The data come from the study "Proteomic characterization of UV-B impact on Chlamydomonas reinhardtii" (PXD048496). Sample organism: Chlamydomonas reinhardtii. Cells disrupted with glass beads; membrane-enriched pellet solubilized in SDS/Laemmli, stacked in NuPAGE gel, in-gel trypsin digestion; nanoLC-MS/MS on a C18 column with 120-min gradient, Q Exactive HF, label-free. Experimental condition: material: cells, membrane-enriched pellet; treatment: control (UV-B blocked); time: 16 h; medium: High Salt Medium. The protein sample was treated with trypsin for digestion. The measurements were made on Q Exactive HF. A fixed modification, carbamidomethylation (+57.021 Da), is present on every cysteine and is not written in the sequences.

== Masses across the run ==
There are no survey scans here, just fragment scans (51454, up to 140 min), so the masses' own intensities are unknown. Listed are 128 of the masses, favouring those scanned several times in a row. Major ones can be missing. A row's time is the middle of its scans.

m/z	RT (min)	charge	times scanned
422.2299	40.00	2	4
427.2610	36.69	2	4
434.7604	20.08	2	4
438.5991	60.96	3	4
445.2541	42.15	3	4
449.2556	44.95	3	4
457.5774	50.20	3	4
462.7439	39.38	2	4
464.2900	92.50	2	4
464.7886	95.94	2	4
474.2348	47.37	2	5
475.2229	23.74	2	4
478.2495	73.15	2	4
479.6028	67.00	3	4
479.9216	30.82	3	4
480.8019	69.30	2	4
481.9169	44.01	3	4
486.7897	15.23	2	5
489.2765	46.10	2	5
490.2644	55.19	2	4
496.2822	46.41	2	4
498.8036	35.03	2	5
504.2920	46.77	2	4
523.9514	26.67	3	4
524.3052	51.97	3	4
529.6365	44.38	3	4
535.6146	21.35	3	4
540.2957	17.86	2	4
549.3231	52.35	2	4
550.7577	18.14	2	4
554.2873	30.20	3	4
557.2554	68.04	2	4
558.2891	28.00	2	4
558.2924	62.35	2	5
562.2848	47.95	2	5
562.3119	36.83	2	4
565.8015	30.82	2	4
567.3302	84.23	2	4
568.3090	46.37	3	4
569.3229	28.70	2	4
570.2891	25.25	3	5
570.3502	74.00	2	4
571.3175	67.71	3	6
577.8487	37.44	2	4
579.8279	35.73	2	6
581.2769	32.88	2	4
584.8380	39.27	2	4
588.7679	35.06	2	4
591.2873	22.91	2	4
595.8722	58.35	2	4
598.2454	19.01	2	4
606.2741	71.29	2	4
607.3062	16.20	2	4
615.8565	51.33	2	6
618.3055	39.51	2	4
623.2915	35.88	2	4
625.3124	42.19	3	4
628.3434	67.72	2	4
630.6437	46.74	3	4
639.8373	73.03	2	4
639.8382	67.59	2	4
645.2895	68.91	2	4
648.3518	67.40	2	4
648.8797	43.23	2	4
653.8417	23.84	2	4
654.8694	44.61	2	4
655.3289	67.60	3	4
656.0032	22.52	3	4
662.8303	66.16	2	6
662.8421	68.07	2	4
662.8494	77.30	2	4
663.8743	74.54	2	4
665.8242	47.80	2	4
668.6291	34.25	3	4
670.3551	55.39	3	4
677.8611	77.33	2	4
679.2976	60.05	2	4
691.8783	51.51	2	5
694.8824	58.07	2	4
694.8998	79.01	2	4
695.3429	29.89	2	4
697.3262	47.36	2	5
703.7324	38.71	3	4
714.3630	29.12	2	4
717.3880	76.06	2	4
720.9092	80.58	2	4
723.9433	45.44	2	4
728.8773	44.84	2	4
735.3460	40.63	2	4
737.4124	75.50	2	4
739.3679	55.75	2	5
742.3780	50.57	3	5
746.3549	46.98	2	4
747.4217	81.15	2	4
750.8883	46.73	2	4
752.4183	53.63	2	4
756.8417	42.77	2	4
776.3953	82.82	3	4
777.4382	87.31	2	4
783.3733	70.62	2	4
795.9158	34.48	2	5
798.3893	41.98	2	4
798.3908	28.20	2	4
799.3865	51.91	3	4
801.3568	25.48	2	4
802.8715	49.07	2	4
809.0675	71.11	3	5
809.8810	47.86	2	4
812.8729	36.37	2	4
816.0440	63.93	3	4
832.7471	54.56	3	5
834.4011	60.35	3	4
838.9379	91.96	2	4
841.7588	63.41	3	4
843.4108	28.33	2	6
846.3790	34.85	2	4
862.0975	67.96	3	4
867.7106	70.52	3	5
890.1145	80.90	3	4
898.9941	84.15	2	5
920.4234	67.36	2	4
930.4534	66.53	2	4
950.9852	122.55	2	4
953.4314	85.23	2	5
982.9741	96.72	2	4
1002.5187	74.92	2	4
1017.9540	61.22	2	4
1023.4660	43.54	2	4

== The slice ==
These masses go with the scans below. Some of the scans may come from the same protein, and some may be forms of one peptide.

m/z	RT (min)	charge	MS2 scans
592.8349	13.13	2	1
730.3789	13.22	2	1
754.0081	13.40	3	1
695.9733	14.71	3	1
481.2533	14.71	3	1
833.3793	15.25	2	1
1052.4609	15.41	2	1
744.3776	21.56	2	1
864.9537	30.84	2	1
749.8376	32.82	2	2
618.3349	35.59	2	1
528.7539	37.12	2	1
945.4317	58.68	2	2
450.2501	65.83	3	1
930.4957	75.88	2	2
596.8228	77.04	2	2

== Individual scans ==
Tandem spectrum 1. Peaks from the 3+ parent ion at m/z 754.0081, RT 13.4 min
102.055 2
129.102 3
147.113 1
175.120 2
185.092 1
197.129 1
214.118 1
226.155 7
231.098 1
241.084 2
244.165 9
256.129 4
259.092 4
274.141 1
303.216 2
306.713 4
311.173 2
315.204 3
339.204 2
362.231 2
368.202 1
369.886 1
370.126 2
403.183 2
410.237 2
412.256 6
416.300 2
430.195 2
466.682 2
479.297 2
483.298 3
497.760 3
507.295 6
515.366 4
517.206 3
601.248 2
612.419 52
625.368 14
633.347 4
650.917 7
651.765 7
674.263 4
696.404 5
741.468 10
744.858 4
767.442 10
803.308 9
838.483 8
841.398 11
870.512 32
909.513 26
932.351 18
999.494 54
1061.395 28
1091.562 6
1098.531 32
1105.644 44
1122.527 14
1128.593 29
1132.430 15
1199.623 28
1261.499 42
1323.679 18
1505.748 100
Leading candidate: KADDDEEEEAEEEEPVIK[Formyl]K
P(correct): 35%
Could also be: KADDDEEEEAEEEEPVIKK[Formyl] 5%
From: RRM domain-containing protein (CHLRE_06g275100v5, A0A2K3DNK6), if the peptide is right
Interpreted peaks for the first candidate:
102.055 2 E immonium
129.102 3 y1-H2O
147.113 1 y1
175.120 2 ?
185.092 1 ?
197.129 1 ?
214.118 1 ?
226.155 7 ?
231.098 1 ?
241.084 2 ?
244.165 9 ?
256.129 4 ?
259.092 4 ?
274.141 1 ?
303.216 2 ?
306.713 4 y5²⁺
311.173 2 ?
315.204 3 ?
339.204 2 ?
362.231 2 ?
368.202 1 ?
369.886 1 ?
370.126 2 ?
403.183 2 ?
410.237 2 ?
412.256 6 ?
416.300 2 ?
430.195 2 b4
466.682 2 b8²⁺
479.297 2 ?
483.298 3 ?
497.760 3 ?
507.295 6 ?
515.366 4 ?
517.206 3 ?
601.248 2 ?
612.419 52 y5
625.368 14 ?
633.347 4 ?
650.917 7 ?
651.765 7 ?
674.263 4 b6
696.404 5 ?
741.468 10 ?
744.858 4 ?
767.442 10 ?
803.308 9 b7
838.483 8 ?
841.398 11 ?
870.512 32 ?
909.513 26 ?
932.351 18 b8
999.494 54 ?
1061.395 28 b9
1091.562 6 ?
1098.531 32 ?
1105.644 44 ?
1122.527 14 ?
1128.593 29 y9
1132.430 15 b10
1199.623 28 y10
1261.499 42 ?
1323.679 18 ?
1505.748 100 ?

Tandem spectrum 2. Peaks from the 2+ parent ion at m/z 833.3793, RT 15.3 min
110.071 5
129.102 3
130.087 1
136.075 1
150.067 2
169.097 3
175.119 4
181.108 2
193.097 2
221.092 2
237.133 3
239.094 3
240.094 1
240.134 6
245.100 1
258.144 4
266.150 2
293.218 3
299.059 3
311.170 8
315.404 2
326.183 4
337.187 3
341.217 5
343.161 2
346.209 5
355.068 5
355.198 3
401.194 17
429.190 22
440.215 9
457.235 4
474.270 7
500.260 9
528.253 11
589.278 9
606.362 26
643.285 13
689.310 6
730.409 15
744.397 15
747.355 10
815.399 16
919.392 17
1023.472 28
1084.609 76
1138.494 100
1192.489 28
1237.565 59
Leading candidate: GYAHVDFESADQAQK
P(correct): 99%
From: RRM domain-containing protein (CHLRE_06g275100v5, A0A2K3DNK6)
Interpreted peaks:
110.071 5 H immonium
129.102 3 y1-H2O
130.087 1 y1-NH3
136.075 1 Y immonium
150.067 2 ?
169.097 3 ?
175.119 4 ?
181.108 2 ?
193.097 2 a2
221.092 2 b2
237.133 3 internal HV
239.094 3 ?
240.094 1 ?
240.134 6 ?
245.100 1 ?
258.144 4 y2-NH3
266.150 2 ?
293.218 3 ?
299.059 3 ?
311.170 8 ?
315.404 2 ?
326.183 4 ?
337.187 3 ?
341.217 5 ?
343.161 2 ?
346.209 5 y3
355.068 5 ?
355.198 3 ?
401.194 17 a4
429.190 22 b4
440.215 9 ?
457.235 4 y4-NH3
474.270 7 y4
500.260 9 a5
528.253 11 b5
589.278 9 ?
606.362 26 ?
643.285 13 b6
689.310 6 ?
730.409 15 ?
744.397 15 ?
747.355 10 y7
815.399 16 ?
919.392 17 b8
1023.472 28 y9
1084.609 76 ?
1138.494 100 y10
1192.489 28 b11
1237.565 59 y11
Probably co-isolated: AAPAAAEPPAAAAPPAPPK [z=2] - 240.134 (b3) | 311.170 (b4) | 341.217 (y3) | 606.362 (y6) | 1084.609 (y12)

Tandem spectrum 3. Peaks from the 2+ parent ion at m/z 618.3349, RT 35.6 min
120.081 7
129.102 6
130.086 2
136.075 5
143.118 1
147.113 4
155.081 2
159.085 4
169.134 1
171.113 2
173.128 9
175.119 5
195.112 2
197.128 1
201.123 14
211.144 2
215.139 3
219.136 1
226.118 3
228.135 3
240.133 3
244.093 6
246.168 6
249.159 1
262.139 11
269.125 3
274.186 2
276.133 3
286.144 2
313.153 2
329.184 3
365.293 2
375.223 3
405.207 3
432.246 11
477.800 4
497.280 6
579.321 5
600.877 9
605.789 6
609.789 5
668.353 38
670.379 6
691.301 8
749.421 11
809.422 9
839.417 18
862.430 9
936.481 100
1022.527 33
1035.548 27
Leading candidate: TVVPGNPLD[Dehydrated]DVK
P(correct): 20%
Could also be: TVVPGNPLDD[Dehydrated]VK 20%
From: Geranylgeranyl diphosphate reductase, chloroplastic (CHLRE_01g050950v5, A8HNE8), if the peptide is right
Interpreted peaks for the first candidate:
120.081 7 ?
129.102 6 y1-H2O
130.086 2 y1-NH3
136.075 5 ?
143.118 1 ?
147.113 4 y1
155.081 2 internal PG
159.085 4 ?
169.134 1 internal VP-CO
171.113 2 ?
173.128 9 a2
175.119 5 ?
195.112 2 ?
197.128 1 internal VP
201.123 14 b2
211.144 2 internal PL
215.139 3 ?
219.136 1 ?
226.118 3 ?
228.135 3 ?
240.133 3 ?
244.093 6 ?
246.168 6 ?
249.159 1 ?
262.139 11 ?
269.125 3 internal PGN
274.186 2 ?
276.133 3 ?
286.144 2 ?
313.153 2 ?
329.184 3 ?
365.293 2 ?
375.223 3 ?
405.207 3 ?
432.246 11 ?
477.800 4 ?
497.280 6 ?
579.321 5 ?
600.877 9 ?
605.789 6 ?
609.789 5 ?
668.353 38 y6
670.379 6 ?
691.301 8 ?
749.421 11 ?
809.422 9 ?
839.417 18 y8
862.430 9 ?
936.481 100 y9
1022.527 33 ?
1035.548 27 y10

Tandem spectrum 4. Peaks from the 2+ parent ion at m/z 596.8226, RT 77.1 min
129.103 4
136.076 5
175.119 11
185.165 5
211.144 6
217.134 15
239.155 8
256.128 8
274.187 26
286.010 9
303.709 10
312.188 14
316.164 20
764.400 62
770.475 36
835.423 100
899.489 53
Leading candidate: IPFAFLDDVR
P(correct): 99%
From: R-SNARE protein, VAMP71-family (CHLRE_06g278172v5, A0A2K3DP36)
Interpreted peaks:
129.103 4 ?
136.076 5 ?
175.119 11 y1
185.165 5 ?
211.144 6 b2
217.134 15 ?
239.155 8 ?
256.128 8 ?
274.187 26 y2
286.010 9 ?
303.709 10 ?
312.188 14 ?
316.164 20 internal PFA
764.400 62 y6
770.475 36 ?
835.423 100 y7
899.489 53 ?

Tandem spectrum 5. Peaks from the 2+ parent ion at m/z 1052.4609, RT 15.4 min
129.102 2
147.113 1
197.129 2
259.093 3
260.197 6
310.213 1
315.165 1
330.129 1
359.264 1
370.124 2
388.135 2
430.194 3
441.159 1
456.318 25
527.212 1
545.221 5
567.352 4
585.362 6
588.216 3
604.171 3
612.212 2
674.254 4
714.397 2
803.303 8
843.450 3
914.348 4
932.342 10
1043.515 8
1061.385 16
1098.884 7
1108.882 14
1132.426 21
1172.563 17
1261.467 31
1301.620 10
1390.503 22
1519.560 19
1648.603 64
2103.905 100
Leading candidate: KADDDEEEEAEEEEPVIK
P(correct): 99%
From: RRM domain-containing protein (CHLRE_06g275100v5, A0A2K3DNK6)
Interpreted peaks:
129.102 2 y1-H2O
147.113 1 y1
197.129 2 internal PV
259.093 3 internal EE
260.197 6 y2
310.213 1 internal PVI
315.165 1 b3
330.129 1 internal EEA
359.264 1 y3
370.124 2 internal EEE-H2O
388.135 2 internal EEE
430.194 3 b4
441.159 1 ?
456.318 25 y4
527.212 1 b5-H2O
545.221 5 b5
567.352 4 y5-H2O
585.362 6 y5
588.216 3 ?
604.171 3 ?
612.212 2 ?
674.254 4 b6
714.397 2 y6
803.303 8 b7
843.450 3 y7
914.348 4 b8-H2O
932.342 10 b8
1043.515 8 y9
1061.385 16 b9
1098.884 7 ?
1108.882 14 ?
1132.426 21 b10
1172.563 17 y10
1261.467 31 b11
1301.620 10 y11
1390.503 22 b12
1519.560 19 b13
1648.603 64 b14
2103.905 100 parent

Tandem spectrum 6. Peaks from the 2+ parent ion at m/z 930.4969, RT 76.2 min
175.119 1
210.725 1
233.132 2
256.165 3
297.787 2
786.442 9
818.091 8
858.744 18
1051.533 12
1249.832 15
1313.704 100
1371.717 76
Leading candidate: AALAGYPTTLDQDLAALR
P(correct): 60%
From: Rubisco LSMT substrate-binding domain-containing protein (CHLRE_16g661350v5, A0A2K3CTJ0), if the peptide is right
Interpreted peaks:
175.119 1 y1
210.725 1 ?
233.132 2 ?
256.165 3 b3
297.787 2 ?
786.442 9 y7
818.091 8 ?
858.744 18 ?
1051.533 12 ?
1249.832 15 ?
1313.704 100 y12
1371.717 76 ?

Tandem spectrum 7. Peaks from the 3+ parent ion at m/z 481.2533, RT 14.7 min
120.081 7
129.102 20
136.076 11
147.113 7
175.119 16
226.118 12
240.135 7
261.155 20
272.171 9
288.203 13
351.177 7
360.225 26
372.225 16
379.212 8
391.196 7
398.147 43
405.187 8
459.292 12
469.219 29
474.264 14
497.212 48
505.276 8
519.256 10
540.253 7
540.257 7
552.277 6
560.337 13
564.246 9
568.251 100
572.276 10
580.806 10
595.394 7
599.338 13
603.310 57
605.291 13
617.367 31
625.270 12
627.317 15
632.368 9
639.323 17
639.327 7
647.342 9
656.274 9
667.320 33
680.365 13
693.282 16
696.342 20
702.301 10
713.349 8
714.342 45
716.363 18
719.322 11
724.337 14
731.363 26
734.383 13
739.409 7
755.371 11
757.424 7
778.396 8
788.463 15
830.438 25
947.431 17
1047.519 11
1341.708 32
Leading candidate: YD[Dehydrated]HVAVGTGTVVNK
P(correct): 85%
From: Geranylgeranyl diphosphate reductase, chloroplastic (CHLRE_01g050950v5, A8HNE8)
Interpreted peaks:
120.081 7 ?
129.102 20 y1-H2O
136.076 11 Y immonium
147.113 7 y1
175.119 16 ?
226.118 12 ?
240.135 7 ?
261.155 20 y2
272.171 9 ?
288.203 13 ?
351.177 7 ?
360.225 26 y3
372.225 16 ?
379.212 8 y8-H2O²⁺
391.196 7 ?
398.147 43 b3
405.187 8 internal D[Dehydrated]HVA
459.292 12 y4
469.219 29 a4
474.264 14 ?
497.212 48 b4
505.276 8 ?
519.256 10 ?
540.253 7 ?
540.257 7 a5
552.277 6 ?
560.337 13 y5
564.246 9 ?
568.251 100 b5
572.276 10 ?
580.806 10 ?
595.394 7 ?
599.338 13 ?
603.310 57 ?
605.291 13 ?
617.367 31 y6
625.270 12 ?
627.317 15 ?
632.368 9 ?
639.323 17 b13-H2O²⁺
639.327 7 ?
647.342 9 ?
656.274 9 ?
667.320 33 b6
680.365 13 ?
693.282 16 ?
696.342 20 a7
702.301 10 ?
713.349 8 ?
714.342 45 ?
716.363 18 ?
719.322 11 ?
724.337 14 b7
731.363 26 ?
734.383 13 ?
739.409 7 ?
755.371 11 ?
757.424 7 y8-H2O
778.396 8 ?
788.463 15 ?
830.438 25 ?
947.431 17 ?
1047.519 11 ?
1341.708 32 ?

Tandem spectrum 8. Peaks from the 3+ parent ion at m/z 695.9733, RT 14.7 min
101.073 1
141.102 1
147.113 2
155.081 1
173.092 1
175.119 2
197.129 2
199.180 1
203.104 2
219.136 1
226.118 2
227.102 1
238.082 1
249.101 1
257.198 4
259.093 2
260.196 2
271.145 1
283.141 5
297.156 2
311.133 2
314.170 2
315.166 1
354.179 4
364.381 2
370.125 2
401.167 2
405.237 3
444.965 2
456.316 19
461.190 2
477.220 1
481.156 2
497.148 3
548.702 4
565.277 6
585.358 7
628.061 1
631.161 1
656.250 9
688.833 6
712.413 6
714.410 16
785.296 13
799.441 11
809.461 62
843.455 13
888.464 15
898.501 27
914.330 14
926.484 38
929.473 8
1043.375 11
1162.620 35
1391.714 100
Leading candidate: KADD[Dehydrated]DEEEEAEEEEPVIK
P(correct): 35%
Could also be: KADDD[Dehydrated]EEEEAEEEEPVIK 35%; KAD[Dehydrated]DDEEEEAEEEEPVIK 10%; KADDDE[Dehydrated]EEEAEEEEPVIK 5%
From: RRM domain-containing protein (CHLRE_06g275100v5, A0A2K3DNK6)
Interpreted peaks for the first candidate:
101.073 1 ?
141.102 1 ?
147.113 2 y1
155.081 1 ?
173.092 1 ?
175.119 2 ?
197.129 2 ?
199.180 1 ?
203.104 2 ?
219.136 1 ?
226.118 2 ?
227.102 1 ?
238.082 1 ?
249.101 1 ?
257.198 4 ?
259.093 2 ?
260.196 2 y2
271.145 1 ?
283.141 5 ?
297.156 2 b3-H2O
311.133 2 ?
314.170 2 ?
315.166 1 b3
354.179 4 ?
364.381 2 ?
370.125 2 ?
401.167 2 ?
405.237 3 ?
444.965 2 ?
456.316 19 y4
461.190 2 ?
477.220 1 ?
481.156 2 ?
497.148 3 ?
548.702 4 b10-H2O²⁺
565.277 6 ?
585.358 7 y5
628.061 1 ?
631.161 1 ?
656.250 9 b6
688.833 6 ?
712.413 6 ?
714.410 16 y6
785.296 13 b7
799.441 11 ?
809.461 62 ?
843.455 13 y7
888.464 15 ?
898.501 27 ?
914.330 14 b8
926.484 38 ?
929.473 8 ?
1043.375 11 b9
1162.620 35 ?
1391.714 100 ?

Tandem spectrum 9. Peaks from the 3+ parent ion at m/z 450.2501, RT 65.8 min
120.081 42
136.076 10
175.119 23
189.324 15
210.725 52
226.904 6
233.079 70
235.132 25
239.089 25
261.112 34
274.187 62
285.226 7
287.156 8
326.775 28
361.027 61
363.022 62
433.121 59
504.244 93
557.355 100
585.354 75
Leading candidate: RIPFAFLDDVR
P(correct): 85%
From: R-SNARE protein, VAMP71-family (CHLRE_06g278172v5, A0A2K3DP36)
Interpreted peaks:
120.081 42 F immonium
136.076 10 ?
175.119 23 y1
189.324 15 ?
210.725 52 ?
226.904 6 ?
233.079 70 ?
235.132 25 ?
239.089 25 ?
261.112 34 ?
274.187 62 y2
285.226 7 ?
287.156 8 ?
326.775 28 ?
361.027 61 ?
363.022 62 ?
433.121 59 ?
504.244 93 y4
557.355 100 a5
585.354 75 b5

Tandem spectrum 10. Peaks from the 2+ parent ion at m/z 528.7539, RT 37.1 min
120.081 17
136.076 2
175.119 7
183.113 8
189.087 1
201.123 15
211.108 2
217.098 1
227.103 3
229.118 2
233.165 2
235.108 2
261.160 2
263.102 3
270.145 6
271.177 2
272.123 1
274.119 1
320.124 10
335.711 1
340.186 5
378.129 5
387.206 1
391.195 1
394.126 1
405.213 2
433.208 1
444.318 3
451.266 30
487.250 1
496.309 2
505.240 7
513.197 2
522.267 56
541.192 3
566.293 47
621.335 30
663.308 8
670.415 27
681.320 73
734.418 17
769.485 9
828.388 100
Leading candidate: EVFDDYLR
P(correct): 99%
From: Geranylgeranyl diphosphate reductase, chloroplastic (CHLRE_01g050950v5, A8HNE8)
Interpreted peaks:
120.081 17 F immonium
136.076 2 Y immonium
175.119 7 y1
183.113 8 ?
189.087 1 ?
201.123 15 a2
211.108 2 b2-H2O
217.098 1 ?
227.103 3 ?
229.118 2 b2
233.165 2 ?
235.108 2 internal FD-CO
261.160 2 ?
263.102 3 internal FD
270.145 6 ?
271.177 2 y2-NH3
272.123 1 ?
274.119 1 ?
320.124 10 ?
335.711 1 ?
340.186 5 ?
378.129 5 internal FDD
387.206 1 ?
391.195 1 ?
394.126 1 internal DDY
405.213 2 ?
433.208 1 ?
444.318 3 ?
451.266 30 y3
487.250 1 ?
496.309 2 ?
505.240 7 ?
513.197 2 ?
522.267 56 ?
541.192 3 internal FDDY
566.293 47 y4
621.335 30 ?
663.308 8 y5-H2O
670.415 27 ?
681.320 73 y5
734.418 17 ?
769.485 9 ?
828.388 100 y6
Probably co-isolated: GDFLVPSYR [z=2] - 320.124 (b3) | 433.208 (b4) | 522.267 (y4) | 621.335 (y5) | 734.418 (y6)

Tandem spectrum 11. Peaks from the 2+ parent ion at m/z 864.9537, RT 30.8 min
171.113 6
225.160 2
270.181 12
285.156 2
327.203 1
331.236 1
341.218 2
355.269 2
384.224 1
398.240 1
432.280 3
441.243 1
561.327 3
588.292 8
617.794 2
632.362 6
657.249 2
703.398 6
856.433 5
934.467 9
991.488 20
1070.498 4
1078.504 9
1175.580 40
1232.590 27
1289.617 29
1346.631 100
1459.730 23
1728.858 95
Leading candidate: VAVIGGGPSGACAAETLAK
P(correct): 99%
From: Geranylgeranyl diphosphate reductase, chloroplastic (CHLRE_01g050950v5, A8HNE8)
Interpreted peaks:
171.113 6 b2
225.160 2 ?
270.181 12 b3
285.156 2 internal IGGG
327.203 1 internal VIGG
331.236 1 y3
341.218 2 internal AVIG
355.269 2 ?
384.224 1 ?
398.240 1 ?
432.280 3 y4
441.243 1 ?
561.327 3 y5
588.292 8 y12²⁺
617.794 2 ?
632.362 6 y6
657.249 2 ?
703.398 6 y7
856.433 5 parent-NH3²⁺
934.467 9 y9
991.488 20 y10
1070.498 4 ?
1078.504 9 y11
1175.580 40 y12
1232.590 27 y13
1289.617 29 y14
1346.631 100 y15
1459.730 23 y16
1728.858 95 ?

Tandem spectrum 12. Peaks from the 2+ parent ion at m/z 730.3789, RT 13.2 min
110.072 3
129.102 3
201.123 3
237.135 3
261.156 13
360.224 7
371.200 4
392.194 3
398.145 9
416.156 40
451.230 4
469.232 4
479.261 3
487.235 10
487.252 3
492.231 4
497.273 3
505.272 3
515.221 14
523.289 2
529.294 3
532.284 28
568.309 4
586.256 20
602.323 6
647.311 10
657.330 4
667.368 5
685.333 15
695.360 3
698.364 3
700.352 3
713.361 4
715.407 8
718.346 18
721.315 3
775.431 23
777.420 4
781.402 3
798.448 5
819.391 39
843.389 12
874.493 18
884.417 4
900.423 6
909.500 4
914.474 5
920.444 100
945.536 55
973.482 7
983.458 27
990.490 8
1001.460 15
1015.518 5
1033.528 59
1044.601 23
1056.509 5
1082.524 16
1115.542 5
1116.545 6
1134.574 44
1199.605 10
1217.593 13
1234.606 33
Compared with scan 7, this peptide measures about 18.01 Da heavier. Shared peaks include scan 7's y2 and y3. Shifted by that mass: scan 7's b3 to 416.156, b4 to 515.221, b5 to 586.256, b6 to 685.333.
Leading candidate: YDHVAVGTGTVVNK
P(correct): 99%
From: Geranylgeranyl diphosphate reductase, chloroplastic (CHLRE_01g050950v5, A8HNE8)
Interpreted peaks:
110.072 3 H immonium
129.102 3 y1-H2O
201.123 3 internal TV
237.135 3 internal HV
261.156 13 y2
360.224 7 y3
371.200 4 ?
392.194 3 ?
398.145 9 b3-H2O
416.156 40 b3
451.230 4 ?
469.232 4 ?
479.261 3 ?
487.235 10 ?
487.252 3 ?
492.231 4 b10-H2O²⁺
497.273 3 ?
505.272 3 ?
515.221 14 b4
523.289 2 ?
529.294 3 ?
532.284 28 ?
568.309 4 ?
586.256 20 b5
602.323 6 ?
647.311 10 ?
657.330 4 b13²⁺
667.368 5 ?
685.333 15 b6
695.360 3 ?
698.364 3 ?
700.352 3 ?
713.361 4 ?
715.407 8 ?
718.346 18 ?
721.315 3 ?
775.431 23 y8
777.420 4 ?
781.402 3 ?
798.448 5 ?
819.391 39 ?
843.389 12 b8
874.493 18 y9
884.417 4 ?
900.423 6 b9
909.500 4 ?
914.474 5 ?
920.444 100 ?
945.536 55 y10
973.482 7 ?
983.458 27 b10-H2O
990.490 8 ?
1001.460 15 b10
1015.518 5 ?
1033.528 59 ?
1044.601 23 y11
1056.509 5 ?
1082.524 16 b11-H2O
1115.542 5 ?
1116.545 6 ?
1134.574 44 ?
1199.605 10 b12
1217.593 13 ?
1234.606 33 ?

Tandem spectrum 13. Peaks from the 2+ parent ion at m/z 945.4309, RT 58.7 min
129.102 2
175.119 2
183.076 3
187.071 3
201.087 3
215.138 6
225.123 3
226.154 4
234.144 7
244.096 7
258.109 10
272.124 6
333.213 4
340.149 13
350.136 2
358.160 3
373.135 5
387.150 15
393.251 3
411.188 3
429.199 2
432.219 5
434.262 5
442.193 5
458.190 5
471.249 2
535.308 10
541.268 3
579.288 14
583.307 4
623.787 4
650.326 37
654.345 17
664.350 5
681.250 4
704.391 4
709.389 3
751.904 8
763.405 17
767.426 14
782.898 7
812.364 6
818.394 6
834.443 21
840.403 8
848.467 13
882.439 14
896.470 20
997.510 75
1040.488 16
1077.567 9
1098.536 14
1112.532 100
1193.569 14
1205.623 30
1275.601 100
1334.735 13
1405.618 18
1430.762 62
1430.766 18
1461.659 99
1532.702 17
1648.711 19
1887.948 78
Leading candidate: EIDAGEYDYAIAFQER
P(correct): 99%
From: Geranylgeranyl diphosphate reductase, chloroplastic (CHLRE_01g050950v5, A8HNE8)
Interpreted peaks:
129.102 2 ?
175.119 2 y1
183.076 3 ?
187.071 3 internal DA
201.087 3 ?
215.138 6 a2
225.123 3 b2-H2O
226.154 4 ?
234.144 7 ?
244.096 7 ?
258.109 10 internal QE
272.124 6 ?
333.213 4 ?
340.149 13 b3-H2O
350.136 2 internal GEY
358.160 3 b3
373.135 5 internal DAGE
387.150 15 ?
393.251 3 ?
411.188 3 b4-H2O
429.199 2 b4
432.219 5 y3
434.262 5 ?
442.193 5 ?
458.190 5 ?
471.249 2 ?
535.308 10 ?
541.268 3 ?
579.288 14 y4
583.307 4 ?
623.787 4 ?
650.326 37 y5
654.345 17 ?
664.350 5 ?
681.250 4 ?
704.391 4 ?
709.389 3 ?
751.904 8 ?
763.405 17 y6
767.426 14 ?
782.898 7 ?
812.364 6 ?
818.394 6 ?
834.443 21 y7
840.403 8 ?
848.467 13 ?
882.439 14 ?
896.470 20 ?
997.510 75 y8
1040.488 16 ?
1077.567 9 ?
1098.536 14 ?
1112.532 100 y9
1193.569 14 ?
1205.623 30 ?
1275.601 100 y10
1334.735 13 ?
1405.618 18 ?
1430.762 62 ?
1430.766 18 ?
1461.659 99 y12
1532.702 17 y13
1648.711 19 ?
1887.948 78 ?

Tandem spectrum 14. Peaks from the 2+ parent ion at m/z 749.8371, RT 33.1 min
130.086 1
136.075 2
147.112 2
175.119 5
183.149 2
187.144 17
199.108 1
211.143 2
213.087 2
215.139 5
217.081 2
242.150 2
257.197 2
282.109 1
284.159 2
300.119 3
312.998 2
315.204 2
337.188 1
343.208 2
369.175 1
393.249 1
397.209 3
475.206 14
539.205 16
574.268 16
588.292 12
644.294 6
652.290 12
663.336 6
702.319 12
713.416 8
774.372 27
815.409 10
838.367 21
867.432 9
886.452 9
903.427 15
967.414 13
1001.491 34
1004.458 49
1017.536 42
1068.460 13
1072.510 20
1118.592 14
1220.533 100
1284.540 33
Leading candidate: TLSETEWIGM[Oxidation]CR
P(correct): 99%
From: Geranylgeranyl diphosphate reductase, chloroplastic (CHLRE_01g050950v5, A8HNE8)
Interpreted peaks:
130.086 1 ?
136.075 2 ?
147.112 2 ?
175.119 5 y1
183.149 2 ?
187.144 17 a2
199.108 1 ?
211.143 2 ?
213.087 2 ?
215.139 5 b2
217.081 2 ?
242.150 2 ?
257.197 2 ?
282.109 1 ?
284.159 2 b3-H2O
300.119 3 ?
312.998 2 ?
315.204 2 ?
337.188 1 ?
343.208 2 ?
369.175 1 ?
393.249 1 ?
397.209 3 ?
475.206 14 y7-H2O²⁺
539.205 16 y4
574.268 16 ?
588.292 12 y5-CH4SO
644.294 6 ?
652.290 12 y5
663.336 6 ?
702.319 12 ?
713.416 8 ?
774.372 27 y6-CH4SO
815.409 10 ?
838.367 21 y6
867.432 9 ?
886.452 9 ?
903.427 15 ?
967.414 13 y7
1001.491 34 ?
1004.458 49 y8-CH4SO
1017.536 42 ?
1068.460 13 y8
1072.510 20 ?
1118.592 14 ?
1220.533 100 y10-CH4SO
1284.540 33 y10

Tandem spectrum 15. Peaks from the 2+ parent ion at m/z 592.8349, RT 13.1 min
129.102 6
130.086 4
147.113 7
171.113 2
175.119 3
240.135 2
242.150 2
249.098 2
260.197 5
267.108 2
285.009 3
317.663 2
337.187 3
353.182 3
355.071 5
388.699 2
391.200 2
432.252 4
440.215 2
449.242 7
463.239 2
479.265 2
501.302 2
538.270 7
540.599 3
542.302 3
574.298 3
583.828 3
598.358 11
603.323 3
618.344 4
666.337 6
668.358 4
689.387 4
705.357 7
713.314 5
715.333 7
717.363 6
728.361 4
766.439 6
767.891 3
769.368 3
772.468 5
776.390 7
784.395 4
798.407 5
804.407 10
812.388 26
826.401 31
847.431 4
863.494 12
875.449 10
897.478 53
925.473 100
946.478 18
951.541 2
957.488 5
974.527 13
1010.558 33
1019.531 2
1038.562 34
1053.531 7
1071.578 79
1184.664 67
Leading candidate: LPSDREAGVLK
P(correct): 99%
From: RRM domain-containing protein (CHLRE_06g275100v5, A0A2K3DNK6)
Interpreted peaks:
129.102 6 y1-H2O
130.086 4 y1-NH3
147.113 7 y1
171.113 2 ?
175.119 3 ?
240.135 2 ?
242.150 2 ?
249.098 2 ?
260.197 5 y2
267.108 2 ?
285.009 3 ?
317.663 2 ?
337.187 3 ?
353.182 3 ?
355.071 5 ?
388.699 2 ?
391.200 2 ?
432.252 4 ?
440.215 2 ?
449.242 7 ?
463.239 2 b9²⁺
479.265 2 ?
501.302 2 ?
538.270 7 ?
540.599 3 ?
542.302 3 ?
574.298 3 ?
583.828 3 parent-H2O²⁺
598.358 11 y6-H2O
603.323 3 ?
618.344 4 ?
666.337 6 ?
668.358 4 ?
689.387 4 ?
705.357 7 ?
713.314 5 ?
715.333 7 ?
717.363 6 ?
728.361 4 ?
766.439 6 ?
767.891 3 ?
769.368 3 ?
772.468 5 y7
776.390 7 ?
784.395 4 ?
798.407 5 a8
804.407 10 ?
812.388 26 ?
826.401 31 b8
847.431 4 ?
863.494 12 ?
875.449 10 ?
897.478 53 a9
925.473 100 b9
946.478 18 ?
951.541 2 ?
957.488 5 ?
974.527 13 y9
1010.558 33 a10
1019.531 2 ?
1038.562 34 b10
1053.531 7 ?
1071.578 79 y10
1184.664 67 parent

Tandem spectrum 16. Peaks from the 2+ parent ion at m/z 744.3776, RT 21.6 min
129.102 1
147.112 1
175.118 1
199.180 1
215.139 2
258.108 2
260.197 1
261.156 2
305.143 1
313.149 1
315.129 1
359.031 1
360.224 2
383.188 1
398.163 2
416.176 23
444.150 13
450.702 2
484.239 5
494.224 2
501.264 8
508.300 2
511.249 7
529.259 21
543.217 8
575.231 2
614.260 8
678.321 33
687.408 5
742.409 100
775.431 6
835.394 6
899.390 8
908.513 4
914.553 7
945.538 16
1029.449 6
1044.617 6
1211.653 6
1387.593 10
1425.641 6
Compared with scan 12, this peptide measures about 28.00 Da heavier. The peaks in common include scan 12's y2, y3, y8, y10 and y11. Moved by the same mass: scan 12's b3 to 444.150, b4 to 543.217, b5 to 614.260, b10 to 1029.449.
Leading candidate: [Formyl]-YDHVAVGTGTVVNK
P(correct): 85%
From: Geranylgeranyl diphosphate reductase, chloroplastic (CHLRE_01g050950v5, A8HNE8)
Interpreted peaks:
129.102 1 y1-H2O
147.112 1 y1
175.118 1 ?
199.180 1 ?
215.139 2 ?
258.108 2 ?
260.197 1 ?
261.156 2 y2
305.143 1 ?
313.149 1 ?
315.129 1 ?
359.031 1 ?
360.224 2 y3
383.188 1 ?
398.163 2 ?
416.176 23 ?
444.150 13 b3
450.702 2 ?
484.239 5 ?
494.224 2 ?
501.264 8 ?
508.300 2 ?
511.249 7 ?
529.259 21 ?
543.217 8 b4
575.231 2 ?
614.260 8 b5
678.321 33 ?
687.408 5 ?
742.409 100 ?
775.431 6 y8
835.394 6 ?
899.390 8 ?
908.513 4 ?
914.553 7 ?
945.538 16 y10
1029.449 6 b10
1044.617 6 y11
1211.653 6 ?
1387.593 10 ?
1425.641 6 ?

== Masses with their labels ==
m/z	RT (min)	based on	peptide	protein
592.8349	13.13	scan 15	LPSDREAGVLK	RRM domain-containing protein (A0A2K3DNK6)
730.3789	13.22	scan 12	YDHVAVGTGTVVNK	Geranylgeranyl diphosphate reductase, chloroplastic (A8HNE8)
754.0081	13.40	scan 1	KADDDEEEEAEEEEPVIK[Formyl]K (only a guess)	RRM domain-containing protein (A0A2K3DNK6), if the peptide is right
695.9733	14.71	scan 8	KADD[Dehydrated]DEEEEAEEEEPVIK (site uncertain)	RRM domain-containing protein (A0A2K3DNK6)
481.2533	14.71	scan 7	YD[Dehydrated]HVAVGTGTVVNK	Geranylgeranyl diphosphate reductase, chloroplastic (A8HNE8)
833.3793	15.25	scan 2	GYAHVDFESADQAQK	RRM domain-containing protein (A0A2K3DNK6)
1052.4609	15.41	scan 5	KADDDEEEEAEEEEPVIK	RRM domain-containing protein (A0A2K3DNK6)
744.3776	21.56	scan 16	[Formyl]-YDHVAVGTGTVVNK	Geranylgeranyl diphosphate reductase, chloroplastic (A8HNE8)
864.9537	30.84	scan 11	VAVIGGGPSGACAAETLAK	Geranylgeranyl diphosphate reductase, chloroplastic (A8HNE8)
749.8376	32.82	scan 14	TLSETEWIGM[Oxidation]CR	Geranylgeranyl diphosphate reductase, chloroplastic (A8HNE8)
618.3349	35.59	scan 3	TVVPGNPLD[Dehydrated]DVK (only a guess)	Geranylgeranyl diphosphate reductase, chloroplastic (A8HNE8), if the peptide is right
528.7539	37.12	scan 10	EVFDDYLR	Geranylgeranyl diphosphate reductase, chloroplastic (A8HNE8)
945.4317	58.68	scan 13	EIDAGEYDYAIAFQER	Geranylgeranyl diphosphate reductase, chloroplastic (A8HNE8)
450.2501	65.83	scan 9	RIPFAFLDDVR	R-SNARE protein, VAMP71-family (A0A2K3DP36)
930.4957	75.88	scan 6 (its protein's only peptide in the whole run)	AALAGYPTTLDQDLAALR (uncertain)	Rubisco LSMT substrate-binding domain-containing protein (A0A2K3CTJ0), if the peptide is right (rests on one peptide)
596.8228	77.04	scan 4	IPFAFLDDVR	R-SNARE protein, VAMP71-family (A0A2K3DP36)

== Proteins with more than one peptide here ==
- Scans 2, 5, 8 and 15: 3 peptides of RRM domain-containing protein (CHLRE_06g275100v5, A0A2K3DNK6). These scans cover residues 206-223, 289-303 and 380-390 of its 519 residues. Scan 1 may belong here too.
- Scans 4 and 9: 2 peptides of R-SNARE protein, VAMP71-family (CHLRE_06g278172v5, A0A2K3DP36). These scans cover residues 77-87 of its 219 residues.
- Scans 7, 10, 11, 12, 13, 14 and 16: 5 peptides of Geranylgeranyl diphosphate reductase, chloroplastic (CHLRE_01g050950v5, A8HNE8). These scans cover residues 82-100, 159-170, 172-179, 243-258 and 293-306 of its 504 residues. Scan 3 may belong here too.